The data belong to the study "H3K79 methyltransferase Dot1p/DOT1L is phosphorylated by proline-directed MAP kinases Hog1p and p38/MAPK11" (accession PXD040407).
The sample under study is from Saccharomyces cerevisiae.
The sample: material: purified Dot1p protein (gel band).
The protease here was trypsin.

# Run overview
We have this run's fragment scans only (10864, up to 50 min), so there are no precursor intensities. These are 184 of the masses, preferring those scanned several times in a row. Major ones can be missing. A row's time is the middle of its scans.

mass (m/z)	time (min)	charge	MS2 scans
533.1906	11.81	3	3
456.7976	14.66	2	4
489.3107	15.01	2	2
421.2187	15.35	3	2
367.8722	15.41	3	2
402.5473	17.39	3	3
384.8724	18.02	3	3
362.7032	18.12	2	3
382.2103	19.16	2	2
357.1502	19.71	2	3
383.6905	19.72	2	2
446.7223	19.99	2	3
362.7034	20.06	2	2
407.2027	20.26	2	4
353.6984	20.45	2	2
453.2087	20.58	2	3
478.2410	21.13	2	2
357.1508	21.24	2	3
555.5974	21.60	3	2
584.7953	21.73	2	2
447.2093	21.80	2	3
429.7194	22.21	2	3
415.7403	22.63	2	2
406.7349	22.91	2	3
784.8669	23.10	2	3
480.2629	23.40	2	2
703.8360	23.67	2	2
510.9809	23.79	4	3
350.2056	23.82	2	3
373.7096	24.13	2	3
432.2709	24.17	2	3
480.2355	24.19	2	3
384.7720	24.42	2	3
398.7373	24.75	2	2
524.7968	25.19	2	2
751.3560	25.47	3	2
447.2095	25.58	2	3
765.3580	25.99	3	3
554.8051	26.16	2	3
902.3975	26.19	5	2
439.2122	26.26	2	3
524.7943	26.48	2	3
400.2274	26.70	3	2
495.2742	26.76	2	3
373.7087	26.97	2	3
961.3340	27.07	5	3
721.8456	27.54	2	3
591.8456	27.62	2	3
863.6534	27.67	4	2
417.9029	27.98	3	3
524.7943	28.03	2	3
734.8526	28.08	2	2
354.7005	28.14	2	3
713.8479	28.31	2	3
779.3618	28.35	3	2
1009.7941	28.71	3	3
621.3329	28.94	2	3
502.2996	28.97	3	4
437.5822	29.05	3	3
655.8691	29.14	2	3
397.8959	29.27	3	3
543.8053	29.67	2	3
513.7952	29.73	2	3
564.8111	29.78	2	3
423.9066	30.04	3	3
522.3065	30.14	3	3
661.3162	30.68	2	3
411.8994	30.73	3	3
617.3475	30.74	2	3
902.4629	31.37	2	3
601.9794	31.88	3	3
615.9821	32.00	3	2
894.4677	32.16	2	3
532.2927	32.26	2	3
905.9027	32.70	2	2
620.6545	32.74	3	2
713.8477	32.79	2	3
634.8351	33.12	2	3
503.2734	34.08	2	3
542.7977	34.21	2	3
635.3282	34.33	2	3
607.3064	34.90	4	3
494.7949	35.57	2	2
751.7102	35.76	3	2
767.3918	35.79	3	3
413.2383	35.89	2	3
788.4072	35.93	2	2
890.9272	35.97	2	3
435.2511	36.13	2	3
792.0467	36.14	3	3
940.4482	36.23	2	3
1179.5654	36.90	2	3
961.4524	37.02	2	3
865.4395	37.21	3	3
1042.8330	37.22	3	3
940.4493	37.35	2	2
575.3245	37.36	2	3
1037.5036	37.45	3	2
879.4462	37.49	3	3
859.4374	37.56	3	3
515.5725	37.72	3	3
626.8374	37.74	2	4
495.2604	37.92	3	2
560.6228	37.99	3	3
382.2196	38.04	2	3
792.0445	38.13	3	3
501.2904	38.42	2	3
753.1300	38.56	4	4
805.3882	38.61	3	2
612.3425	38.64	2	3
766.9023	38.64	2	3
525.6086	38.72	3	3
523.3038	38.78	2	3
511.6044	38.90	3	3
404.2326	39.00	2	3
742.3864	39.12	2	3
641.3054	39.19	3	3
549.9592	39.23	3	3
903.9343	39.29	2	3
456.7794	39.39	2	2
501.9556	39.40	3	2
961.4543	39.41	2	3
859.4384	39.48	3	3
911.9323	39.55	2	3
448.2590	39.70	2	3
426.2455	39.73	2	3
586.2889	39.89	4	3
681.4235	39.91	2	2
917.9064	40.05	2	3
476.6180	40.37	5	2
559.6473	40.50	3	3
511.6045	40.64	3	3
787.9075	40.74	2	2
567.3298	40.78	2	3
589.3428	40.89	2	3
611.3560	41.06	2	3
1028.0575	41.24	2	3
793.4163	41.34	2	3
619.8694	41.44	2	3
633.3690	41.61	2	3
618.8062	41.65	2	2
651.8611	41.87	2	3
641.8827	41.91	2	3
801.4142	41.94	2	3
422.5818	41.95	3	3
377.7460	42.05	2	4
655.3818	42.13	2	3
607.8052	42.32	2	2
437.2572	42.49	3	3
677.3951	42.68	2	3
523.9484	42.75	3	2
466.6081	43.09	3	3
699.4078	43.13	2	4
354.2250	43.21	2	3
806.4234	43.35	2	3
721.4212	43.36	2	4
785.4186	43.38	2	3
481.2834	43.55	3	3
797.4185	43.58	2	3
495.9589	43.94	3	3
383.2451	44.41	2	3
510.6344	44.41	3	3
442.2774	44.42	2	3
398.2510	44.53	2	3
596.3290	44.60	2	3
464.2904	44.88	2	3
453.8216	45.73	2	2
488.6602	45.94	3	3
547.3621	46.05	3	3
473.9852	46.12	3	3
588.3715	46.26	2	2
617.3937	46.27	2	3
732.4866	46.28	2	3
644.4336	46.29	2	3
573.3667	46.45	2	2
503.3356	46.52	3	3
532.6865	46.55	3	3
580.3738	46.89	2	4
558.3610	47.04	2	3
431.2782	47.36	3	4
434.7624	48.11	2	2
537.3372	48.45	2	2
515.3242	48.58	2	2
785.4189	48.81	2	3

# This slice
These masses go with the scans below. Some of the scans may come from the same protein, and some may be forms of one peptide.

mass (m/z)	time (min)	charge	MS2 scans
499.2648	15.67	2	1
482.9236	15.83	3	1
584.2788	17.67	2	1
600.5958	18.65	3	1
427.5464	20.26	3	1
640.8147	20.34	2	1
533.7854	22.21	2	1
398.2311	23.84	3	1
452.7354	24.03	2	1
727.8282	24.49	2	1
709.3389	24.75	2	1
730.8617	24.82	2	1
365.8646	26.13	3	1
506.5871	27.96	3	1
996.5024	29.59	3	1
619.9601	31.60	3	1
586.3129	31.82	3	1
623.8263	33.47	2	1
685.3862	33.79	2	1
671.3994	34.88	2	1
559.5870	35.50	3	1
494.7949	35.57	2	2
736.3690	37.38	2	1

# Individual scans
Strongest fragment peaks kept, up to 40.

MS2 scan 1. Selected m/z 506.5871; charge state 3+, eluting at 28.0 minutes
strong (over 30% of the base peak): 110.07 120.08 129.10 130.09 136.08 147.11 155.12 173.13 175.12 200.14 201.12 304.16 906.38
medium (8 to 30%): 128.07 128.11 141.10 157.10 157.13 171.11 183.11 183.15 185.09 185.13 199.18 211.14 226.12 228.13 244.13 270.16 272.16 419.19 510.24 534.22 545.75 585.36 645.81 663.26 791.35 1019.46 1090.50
Call: NISLALDKEDDER (99%)
Fragment assignments:
- 175.12: y(1)
- 200.14: a(2)
- 228.13: b(2)
- 272.16: internal SLA
- 304.16: y(2)
- 419.19: y(3)
- 510.24: y(8)^2
- 534.22: y(4)
- 545.75: y(9)^2
- 645.81: y(11)^2
- 663.26: y(5)
- 791.35: y(6)
- 906.38: y(7)
- 1019.46: y(8)
- 1090.50: y(9)

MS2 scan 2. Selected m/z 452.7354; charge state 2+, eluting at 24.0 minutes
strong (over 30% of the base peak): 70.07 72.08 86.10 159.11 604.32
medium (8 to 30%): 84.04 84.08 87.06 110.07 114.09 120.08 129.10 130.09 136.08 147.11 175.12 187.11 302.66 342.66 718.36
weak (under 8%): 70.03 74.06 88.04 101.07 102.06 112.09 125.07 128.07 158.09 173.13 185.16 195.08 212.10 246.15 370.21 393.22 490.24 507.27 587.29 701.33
Call: SVNPNFAR (99%)
Fragment assignments:
- 70.07: P immonium
- 72.08: V immonium
- 87.06: N immonium
- 112.09: R-17 immonium
- 120.08: F immonium
- 158.09: y(1)-17
- 159.11: a(2)
- 175.12: y(1)
- 187.11: b(2)
- 212.10: internal NP
- 246.15: y(2)
- 302.66: y(5)^2
- 393.22: y(3)
- 490.24: y(4)-17
- 507.27: y(4)
- 587.29: y(5)-17
- 604.32: y(5)
- 701.33: y(6)-17
- 718.36: y(6)

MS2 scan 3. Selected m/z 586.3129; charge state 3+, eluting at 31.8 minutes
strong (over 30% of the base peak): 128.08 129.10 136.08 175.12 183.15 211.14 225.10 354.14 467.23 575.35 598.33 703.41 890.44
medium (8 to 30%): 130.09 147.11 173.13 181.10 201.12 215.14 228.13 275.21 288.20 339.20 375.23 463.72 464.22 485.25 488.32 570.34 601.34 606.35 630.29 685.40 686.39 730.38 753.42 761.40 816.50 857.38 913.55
Call: RQEAIYELFTTEKK isolated at M+1 (99%)
Fragment assignments:
- 129.10: y(1)-18
- 130.09: y(1)-17
- 136.08: Y immonium
- 147.11: y(1)
- 275.21: y(2)
- 485.25: b(4)
- 570.34: a(5)
- 598.33: b(5)
- 606.35: y(5)
- 753.42: y(6)
- 761.40: b(6)
- 890.44: b(7)

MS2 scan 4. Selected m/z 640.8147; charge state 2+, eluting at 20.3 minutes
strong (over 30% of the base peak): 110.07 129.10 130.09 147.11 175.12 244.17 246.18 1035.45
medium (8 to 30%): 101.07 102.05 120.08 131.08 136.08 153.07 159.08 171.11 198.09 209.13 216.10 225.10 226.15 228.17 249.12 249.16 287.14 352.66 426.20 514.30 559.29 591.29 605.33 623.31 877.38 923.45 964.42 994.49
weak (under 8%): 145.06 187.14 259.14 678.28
Call: ASGAAQDRYDVK (99%)
Fragment assignments:
- 101.07: Q immonium
- 129.10: y(1)-18
- 130.09: y(1)-17
- 131.08: a(2)
- 136.08: Y immonium
- 145.06: internal SG
- 147.11: y(1)
- 159.08: b(2)
- 198.09: b(3)-18
- 216.10: b(3)
- 228.17: y(2)-18
- 246.18: y(2)
- 259.14: a(4)
- 287.14: b(4)
- 923.45: y(7)
- 994.49: y(8)
- 1035.45: b(10)

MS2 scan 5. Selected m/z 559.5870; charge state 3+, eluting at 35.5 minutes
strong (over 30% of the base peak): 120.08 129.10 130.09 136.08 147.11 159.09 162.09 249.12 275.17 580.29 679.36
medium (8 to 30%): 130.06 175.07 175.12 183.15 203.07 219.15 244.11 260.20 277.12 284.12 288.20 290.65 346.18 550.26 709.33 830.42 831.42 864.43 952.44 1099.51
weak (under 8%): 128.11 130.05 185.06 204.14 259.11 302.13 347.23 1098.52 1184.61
Call: DSVFEFGWEPHGNR (99%)
Fragment assignments:
- 120.08: F immonium
- 159.09: W immonium
- 175.07: a(2)
- 175.12: y(1)
- 185.06: b(2)-18
- 203.07: b(2)
- 244.11: internal GW
- 249.12: internal FE-28
- 259.11: internal FE-18
- 277.12: internal FE
- 284.12: b(3)-18
- 290.65: y(5)^2
- 302.13: b(3)
- 346.18: y(3)
- 550.26: y(9)^2
- 580.29: y(5)
- 709.33: y(6)
- 952.44: y(8)
- 1099.51: y(9)

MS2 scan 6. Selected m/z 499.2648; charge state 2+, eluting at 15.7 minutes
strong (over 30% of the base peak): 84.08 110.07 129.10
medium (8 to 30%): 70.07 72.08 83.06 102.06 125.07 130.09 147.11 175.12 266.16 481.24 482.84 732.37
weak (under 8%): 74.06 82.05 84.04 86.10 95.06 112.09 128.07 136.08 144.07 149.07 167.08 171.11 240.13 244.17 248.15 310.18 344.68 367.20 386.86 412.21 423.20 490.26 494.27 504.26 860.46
Call: HKVEHGYK (99%)
Fragment assignments:
- 72.08: V immonium
- 84.04: E-18 immonium
- 84.08: K-17 immonium
- 102.06: E immonium
- 110.07: H immonium
- 129.10: y(1)-18
- 130.09: y(1)-17
- 136.08: Y immonium
- 147.11: y(1)
- 248.15: b(2)-18
- 266.16: b(2)
- 310.18: y(2)
- 344.68: b(6)^2
- 367.20: y(3)
- 423.20: internal VEHG
- 490.26: precursor-18^2
- 494.27: b(4)
- 504.26: y(4)
- 732.37: y(6)
- 860.46: y(7)

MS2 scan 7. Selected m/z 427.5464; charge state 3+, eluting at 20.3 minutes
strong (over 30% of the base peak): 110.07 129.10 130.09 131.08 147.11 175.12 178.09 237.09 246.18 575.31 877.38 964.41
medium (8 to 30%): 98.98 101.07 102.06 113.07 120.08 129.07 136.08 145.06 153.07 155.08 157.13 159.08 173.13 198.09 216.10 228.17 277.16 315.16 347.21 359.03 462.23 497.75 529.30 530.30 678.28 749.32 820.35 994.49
Same neutral mass as scan 4, at another charge and at about the same time. Recurring here: scan 4's b(2), b(3), y(1), y(2) and y(8).
Call: ASGAAQDRYDVK (99%)
Fragment assignments:
- 101.07: Q immonium
- 129.10: y(1)-18
- 130.09: y(1)-17
- 131.08: a(2)
- 136.08: Y immonium
- 147.11: y(1)
- 159.08: b(2)
- 198.09: b(3)-18
- 216.10: b(3)
- 228.17: y(2)-18
- 246.18: y(2)
- 462.23: y(7)^2
- 497.75: y(8)^2
- 994.49: y(8)

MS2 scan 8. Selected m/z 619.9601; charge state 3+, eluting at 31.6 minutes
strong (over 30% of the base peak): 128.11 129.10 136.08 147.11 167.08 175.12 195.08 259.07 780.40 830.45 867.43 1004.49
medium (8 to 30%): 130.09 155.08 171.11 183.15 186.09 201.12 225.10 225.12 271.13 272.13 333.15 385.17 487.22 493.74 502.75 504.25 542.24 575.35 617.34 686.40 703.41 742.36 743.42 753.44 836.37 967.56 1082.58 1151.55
Call: QM(ox)VGQFFHSYINTNR (99%)
Fragment assignments:
- 136.08: Y immonium
- 175.12: y(1)
- 186.09: internal GQ
- 225.10: internal HS
- 259.07: b(2)-17
- 272.13: y(2)-17
- 333.15: internal GQF
- 487.22: y(4)-17
- 493.74: y(8)-18^2
- 502.75: y(8)^2
- 504.25: y(4)
- 542.24: b(5)-18
- 617.34: y(5)
- 742.36: y(12)^2
- 780.40: y(6)
- 867.43: y(7)
- 1004.49: y(8)
- 1151.55: y(9)

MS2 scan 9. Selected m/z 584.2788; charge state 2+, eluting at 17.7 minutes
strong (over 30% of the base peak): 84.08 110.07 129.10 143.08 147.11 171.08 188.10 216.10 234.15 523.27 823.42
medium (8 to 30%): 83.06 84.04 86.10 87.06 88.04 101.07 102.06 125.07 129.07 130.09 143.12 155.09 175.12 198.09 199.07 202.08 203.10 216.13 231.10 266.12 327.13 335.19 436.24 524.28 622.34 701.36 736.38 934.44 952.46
Call: NTESNVSTTSK (99%)
Fragment assignments:
- 84.04: E-18 immonium
- 84.08: K-17 immonium
- 87.06: a(1)
- 102.06: E immonium
- 129.10: y(1)-18
- 130.09: y(1)-17
- 147.11: y(1)
- 188.10: a(2)
- 198.09: b(2)-18
- 199.07: b(2)-17
- 202.08: internal SN
- 203.10: internal TT
- 216.10: b(2)
- 216.13: y(2)-18
- 231.10: internal TE
- 234.15: y(2)
- 327.13: b(3)-18
- 335.19: y(3)
- 436.24: y(4)
- 523.27: y(5)
- 622.34: y(6)
- 736.38: y(7)
- 823.42: y(8)
- 934.44: y(9)-18
- 952.46: y(9)

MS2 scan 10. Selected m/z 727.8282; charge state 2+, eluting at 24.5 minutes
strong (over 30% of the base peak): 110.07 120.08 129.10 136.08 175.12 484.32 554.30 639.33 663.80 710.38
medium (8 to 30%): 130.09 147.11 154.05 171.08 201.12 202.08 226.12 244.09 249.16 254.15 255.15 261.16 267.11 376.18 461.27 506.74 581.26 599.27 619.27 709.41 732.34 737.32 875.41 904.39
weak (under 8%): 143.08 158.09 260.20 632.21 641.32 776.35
Call: no confident match

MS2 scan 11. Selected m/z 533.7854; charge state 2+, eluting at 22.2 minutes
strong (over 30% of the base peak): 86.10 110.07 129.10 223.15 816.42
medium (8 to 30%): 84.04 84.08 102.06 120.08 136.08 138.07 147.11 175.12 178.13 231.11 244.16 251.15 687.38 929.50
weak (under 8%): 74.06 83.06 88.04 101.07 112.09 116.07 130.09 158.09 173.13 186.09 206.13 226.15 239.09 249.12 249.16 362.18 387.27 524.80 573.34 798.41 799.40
Call: HIENGELVR (99%)
Fragment assignments:
- 84.04: E-18 immonium
- 86.10: L/I immonium
- 102.06: E immonium
- 110.07: H immonium
- 112.09: R-17 immonium
- 158.09: y(1)-17
- 175.12: y(1)
- 223.15: a(2)
- 251.15: b(2)
- 362.18: b(3)-18
- 387.27: y(3)
- 573.34: y(5)
- 687.38: y(6)
- 798.41: y(7)-18
- 799.40: y(7)-17
- 816.42: y(7)
- 929.50: y(8)

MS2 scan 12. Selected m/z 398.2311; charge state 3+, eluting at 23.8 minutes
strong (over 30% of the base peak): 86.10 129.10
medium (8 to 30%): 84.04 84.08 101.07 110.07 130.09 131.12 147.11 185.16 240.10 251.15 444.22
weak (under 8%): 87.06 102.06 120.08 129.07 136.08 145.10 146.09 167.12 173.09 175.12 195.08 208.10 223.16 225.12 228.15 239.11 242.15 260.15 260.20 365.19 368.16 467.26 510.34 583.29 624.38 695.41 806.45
Call: LQQQANLHLK (98%)
Fragment assignments:
- 84.04: Q-17 immonium
- 84.08: K-17 immonium
- 86.10: L/I immonium
- 87.06: N immonium
- 101.07: Q immonium
- 110.07: H immonium
- 129.10: y(1)-18
- 130.09: y(1)-17
- 147.11: y(1)
- 223.16: internal LH-28
- 225.12: b(2)-17
- 242.15: b(2)
- 251.15: internal LH
- 260.20: y(2)
- 365.19: internal NLH
- 510.34: y(4)
- 624.38: y(5)
- 695.41: y(6)
- 806.45: y(7)-17

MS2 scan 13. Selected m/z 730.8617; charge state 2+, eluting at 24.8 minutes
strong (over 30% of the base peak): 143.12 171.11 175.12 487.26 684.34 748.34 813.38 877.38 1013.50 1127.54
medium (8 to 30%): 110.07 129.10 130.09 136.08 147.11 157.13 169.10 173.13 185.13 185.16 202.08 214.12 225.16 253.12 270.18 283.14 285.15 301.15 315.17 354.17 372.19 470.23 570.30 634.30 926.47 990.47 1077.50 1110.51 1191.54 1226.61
Call: VAVNSLENM(ox)PSQR (99%)
Fragment assignments:
- 143.12: a(2)
- 171.11: b(2)
- 175.12: y(1)
- 202.08: internal NS
- 214.12: internal VN
- 270.18: b(3)
- 283.14: internal VNS-18
- 285.15: internal AVN
- 301.15: internal VNS
- 315.17: internal NSL
- 372.19: internal AVNS
- 470.23: y(4)-17
- 487.26: y(4)
- 570.30: y(5)-64
- 634.30: y(5)
- 684.34: y(6)-64
- 748.34: y(6)
- 813.38: y(7)-64
- 877.38: y(7)
- 926.47: y(8)-64
- 990.47: y(8)
- 1013.50: y(9)-64
- 1077.50: y(9)
- 1127.54: y(10)-64
- 1191.54: y(10)
- 1226.61: y(11)-64

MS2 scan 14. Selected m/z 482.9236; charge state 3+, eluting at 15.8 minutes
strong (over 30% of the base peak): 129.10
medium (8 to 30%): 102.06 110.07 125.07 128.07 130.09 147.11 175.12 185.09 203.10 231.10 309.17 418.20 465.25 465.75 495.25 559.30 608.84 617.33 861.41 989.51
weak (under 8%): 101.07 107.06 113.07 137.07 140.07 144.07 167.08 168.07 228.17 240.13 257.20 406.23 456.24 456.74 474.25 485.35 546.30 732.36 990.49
Call: no reliable match

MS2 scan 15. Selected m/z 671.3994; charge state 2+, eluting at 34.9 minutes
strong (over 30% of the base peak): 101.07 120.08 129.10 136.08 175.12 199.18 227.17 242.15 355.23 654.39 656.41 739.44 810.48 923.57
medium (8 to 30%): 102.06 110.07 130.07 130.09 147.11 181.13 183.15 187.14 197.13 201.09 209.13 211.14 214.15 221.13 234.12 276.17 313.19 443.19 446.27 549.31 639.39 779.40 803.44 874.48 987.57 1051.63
Call: LLQLAM(ox)PIAVTR (99%)
Fragment assignments:
- 101.07: Q immonium
- 175.12: y(1)
- 199.18: a(2)
- 227.17: b(2)
- 276.17: y(2)
- 313.19: internal QLA
- 355.23: b(3)
- 446.27: y(4)
- 549.31: y(10)-18^2
- 656.41: y(6)
- 739.44: y(7)-64
- 803.44: y(7)
- 810.48: y(8)-64
- 874.48: y(8)
- 923.57: y(9)-64
- 987.57: y(9)
- 1051.63: y(10)-64

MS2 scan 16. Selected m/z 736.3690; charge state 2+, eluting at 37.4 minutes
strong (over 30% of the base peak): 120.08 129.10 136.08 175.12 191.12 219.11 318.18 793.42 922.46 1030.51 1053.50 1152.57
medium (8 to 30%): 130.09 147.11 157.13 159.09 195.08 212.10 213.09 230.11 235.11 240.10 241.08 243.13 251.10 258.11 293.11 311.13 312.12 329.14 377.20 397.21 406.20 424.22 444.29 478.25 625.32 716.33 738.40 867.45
Call: QEAIYELFTTEK (99%)
Fragment assignments:
- 120.08: F immonium
- 129.10: y(1)-18
- 130.09: y(1)-17
- 136.08: Y immonium
- 147.11: y(1)
- 230.11: a(2)
- 240.10: b(2)-18
- 241.08: b(2)-17
- 243.13: internal EL
- 258.11: b(2)
- 293.11: internal YE
- 311.13: b(3)-18
- 312.12: b(3)-17
- 329.14: b(3)
- 377.20: y(3)
- 406.20: internal IYE
- 424.22: b(4)-18
- 478.25: y(4)
- 625.32: y(5)
- 716.33: b(6)-18
- 738.40: y(6)
- 867.45: y(7)
- 1030.51: y(8)

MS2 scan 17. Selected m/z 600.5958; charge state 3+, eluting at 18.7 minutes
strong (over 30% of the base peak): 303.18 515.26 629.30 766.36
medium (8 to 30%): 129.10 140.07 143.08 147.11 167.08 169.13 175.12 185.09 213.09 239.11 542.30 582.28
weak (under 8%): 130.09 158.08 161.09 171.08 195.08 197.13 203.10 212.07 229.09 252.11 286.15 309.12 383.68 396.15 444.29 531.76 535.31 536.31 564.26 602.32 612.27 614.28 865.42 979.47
Call: ETNNNTM(ox)NVHNPDQR (99%)
Fragment assignments:
- 175.12: y(1)
- 203.10: a(2)
- 213.09: b(2)-18
- 229.09: internal NN
- 252.11: internal HN
- 286.15: y(2)-17
- 303.18: y(2)
- 383.68: y(6)^2
- 515.26: y(4)
- 614.28: y(10)^2
- 629.30: y(5)
- 766.36: y(6)
- 865.42: y(7)
- 979.47: y(8)

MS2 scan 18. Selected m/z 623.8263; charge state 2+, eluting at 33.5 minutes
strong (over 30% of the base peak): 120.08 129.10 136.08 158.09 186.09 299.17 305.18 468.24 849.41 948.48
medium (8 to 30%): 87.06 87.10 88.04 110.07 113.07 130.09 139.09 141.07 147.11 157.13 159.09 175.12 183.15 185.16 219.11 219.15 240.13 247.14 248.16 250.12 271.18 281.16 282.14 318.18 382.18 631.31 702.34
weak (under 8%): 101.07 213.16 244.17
Call: NAIVFAYYGTK (99%)
Fragment assignments:
- 87.06: a(1)
- 120.08: F immonium
- 129.10: y(1)-18
- 130.09: y(1)-17
- 136.08: Y immonium
- 147.11: y(1)
- 158.09: a(2)
- 185.16: internal IV-28
- 186.09: b(2)
- 213.16: internal IV
- 219.11: internal FA
- 219.15: internal VF-28
- 247.14: internal VF
- 248.16: y(2)
- 271.18: a(3)
- 281.16: b(3)-18
- 282.14: b(3)-17
- 299.17: b(3)
- 305.18: y(3)
- 318.18: internal VFA
- 382.18: internal FAY
- 468.24: y(4)
- 631.31: y(5)
- 702.34: y(6)
- 849.41: y(7)
- 948.48: y(8)

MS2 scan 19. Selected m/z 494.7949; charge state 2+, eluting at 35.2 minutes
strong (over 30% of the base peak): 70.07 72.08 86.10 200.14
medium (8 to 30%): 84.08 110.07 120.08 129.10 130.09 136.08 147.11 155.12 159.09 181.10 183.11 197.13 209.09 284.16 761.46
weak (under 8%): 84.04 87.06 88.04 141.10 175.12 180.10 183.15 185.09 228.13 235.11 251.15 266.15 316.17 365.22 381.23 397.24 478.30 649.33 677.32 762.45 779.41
Call: NLPSVLFAK (98%)
Fragment assignments:
- 70.07: P immonium
- 72.08: V immonium
- 84.08: K-17 immonium
- 86.10: L/I immonium
- 87.06: a(1)
- 120.08: F immonium
- 129.10: y(1)-18
- 130.09: y(1)-17
- 147.11: y(1)
- 185.09: internal PS
- 200.14: a(2)
- 228.13: b(2)
- 266.15: internal PSV-18
- 284.16: internal PSV
- 365.22: y(3)
- 381.23: y(7)^2
- 397.24: internal LPSV
- 478.30: y(4)
- 761.46: y(7)

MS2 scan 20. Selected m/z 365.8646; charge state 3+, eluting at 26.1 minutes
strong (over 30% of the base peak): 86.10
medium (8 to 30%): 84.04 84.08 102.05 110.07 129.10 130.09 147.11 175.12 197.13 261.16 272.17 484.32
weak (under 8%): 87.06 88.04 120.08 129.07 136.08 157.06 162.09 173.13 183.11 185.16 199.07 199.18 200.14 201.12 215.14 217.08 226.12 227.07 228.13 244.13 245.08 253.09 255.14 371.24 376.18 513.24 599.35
Call: ELLNLHDNK (99%)
Fragment assignments:
- 84.04: E-18 immonium
- 84.08: K-17 immonium
- 86.10: L/I immonium
- 87.06: N immonium
- 88.04: D immonium
- 102.05: a(1)
- 110.07: H immonium
- 129.10: y(1)-18
- 130.09: y(1)-17
- 147.11: y(1)
- 200.14: internal LN-28
- 215.14: a(2)
- 228.13: internal LN
- 244.13: y(2)-17
- 253.09: internal HD
- 261.16: y(2)
- 376.18: y(3)
- 513.24: y(4)

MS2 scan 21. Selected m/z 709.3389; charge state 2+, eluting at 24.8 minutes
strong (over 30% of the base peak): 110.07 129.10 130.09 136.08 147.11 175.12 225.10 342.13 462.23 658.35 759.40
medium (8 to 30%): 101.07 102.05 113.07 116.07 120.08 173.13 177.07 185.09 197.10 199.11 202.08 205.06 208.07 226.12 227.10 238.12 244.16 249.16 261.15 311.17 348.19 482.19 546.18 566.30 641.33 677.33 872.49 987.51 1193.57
Call: M(ox)GPEDITPVNSNK (90%)
Fragment assignments:
- 102.05: E immonium
- 129.10: y(1)-18
- 130.09: y(1)-17
- 147.11: y(1)
- 177.07: a(2)
- 205.06: b(2)
- 238.12: b(3)-64
- 261.15: y(2)
- 311.17: internal PVN
- 342.13: internal PED
- 348.19: y(3)
- 462.23: y(4)
- 482.19: b(5)-64
- 546.18: b(5)
- 658.35: y(6)
- 677.33: precursor-64^2
- 759.40: y(7)
- 872.49: y(8)
- 987.51: y(9)

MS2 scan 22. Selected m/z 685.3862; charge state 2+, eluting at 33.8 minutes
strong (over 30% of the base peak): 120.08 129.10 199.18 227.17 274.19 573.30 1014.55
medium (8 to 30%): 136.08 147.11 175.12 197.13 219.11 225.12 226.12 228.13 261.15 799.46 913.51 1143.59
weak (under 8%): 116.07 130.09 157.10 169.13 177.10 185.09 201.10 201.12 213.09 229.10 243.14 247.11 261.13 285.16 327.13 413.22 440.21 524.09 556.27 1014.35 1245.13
Call: LLETNIIPSDVR (98%)
Fragment assignments:
- 157.10: internal PS-28
- 175.12: y(1)
- 185.09: internal PS
- 199.18: a(2)
- 227.17: b(2)
- 228.13: internal NI
- 274.19: y(2)
- 556.27: y(5)-17
- 573.30: y(5)
- 799.46: y(7)
- 913.51: y(8)
- 1014.55: y(9)
- 1143.59: y(10)

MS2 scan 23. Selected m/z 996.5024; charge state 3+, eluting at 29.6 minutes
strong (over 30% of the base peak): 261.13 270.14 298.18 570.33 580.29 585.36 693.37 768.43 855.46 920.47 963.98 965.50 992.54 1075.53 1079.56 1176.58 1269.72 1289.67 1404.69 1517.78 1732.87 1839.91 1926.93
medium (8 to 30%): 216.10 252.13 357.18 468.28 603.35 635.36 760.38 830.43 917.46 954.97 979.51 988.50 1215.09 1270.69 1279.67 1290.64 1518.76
Call: LSSLSASTSNISPSTSSTSISHSPTPANLR (90%)
Fragment assignments:
- 270.14: b(3)-18
- 298.18: internal ISP
- 570.33: y(5)
- 768.43: y(7)
- 855.46: y(8)
- 920.47: y(18)^2
- 954.97: y(19)-18^2
- 963.98: y(19)^2
- 992.54: y(9)
- 1079.56: y(10)
- 1215.09: y(24)^2
- 1279.67: y(12)
- 1839.91: y(18)
- 1926.93: y(19)

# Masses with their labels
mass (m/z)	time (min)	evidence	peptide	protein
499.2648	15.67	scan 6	HKVEHGYK	PRT1
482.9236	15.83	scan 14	unknown	-
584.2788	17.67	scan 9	NTESNVSTTSK	LDB19
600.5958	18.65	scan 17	ETNNNTM(ox)NVHNPDQR	LDB19
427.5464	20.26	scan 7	ASGAAQDRYDVK	ROM1
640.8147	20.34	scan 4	ASGAAQDRYDVK	ROM1
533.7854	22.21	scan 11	HIENGELVR	ROM1
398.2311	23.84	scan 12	LQQQANLHLK	ROM1
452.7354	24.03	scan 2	SVNPNFAR	ROM1
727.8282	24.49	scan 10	unknown	-
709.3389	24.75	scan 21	M(ox)GPEDITPVNSNK	LDB19
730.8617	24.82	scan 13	VAVNSLENM(ox)PSQR	LDB19
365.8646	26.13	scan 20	ELLNLHDNK	ROM1
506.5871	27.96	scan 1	NISLALDKEDDER	ROM1
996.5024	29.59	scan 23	LSSLSASTSNISPSTSSTSISHSPTPANLR	LDB19
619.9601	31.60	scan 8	QM(ox)VGQFFHSYINTNR	ROM1
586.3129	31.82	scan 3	RQEAIYELFTTEKK isolated at M+1	ROM1
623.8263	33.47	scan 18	NAIVFAYYGTK	ROM1
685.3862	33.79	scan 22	LLETNIIPSDVR	ROM1
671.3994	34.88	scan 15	LLQLAM(ox)PIAVTR	LDB19
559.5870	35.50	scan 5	DSVFEFGWEPHGNR	PRT1
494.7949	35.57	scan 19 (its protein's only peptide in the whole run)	NLPSVLFAK	IRA2 (rests on one peptide)
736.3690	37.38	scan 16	QEAIYELFTTEK	ROM1

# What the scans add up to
- Scans 1, 2, 3, 4, 7, 8, 11, 12, 16, 18, 20 and 22: 11 peptides of RHO1 GDP-GTP exchange protein 1 (ROM1, P53046). These scans cover residues 414-423, 431-443, 465-478, 494-505, 576-583, 651-662, 780-790, 830-844, 1030-1038 and 1112-1120 of its 1155 residues.
- Scans 5 and 6: 2 peptides of Eukaryotic translation initiation factor 3 subunit B (PRT1, P06103). These scans cover residues 487-500 and 631-638 of its 763 residues.
- Scans 9, 13, 15, 17, 21 and 23: 6 peptides of Protein LDB19 (LDB19, Q12502). These scans cover residues 76-86, 102-131, 257-268, 380-392, 580-594 and 613-625 of its 818 residues.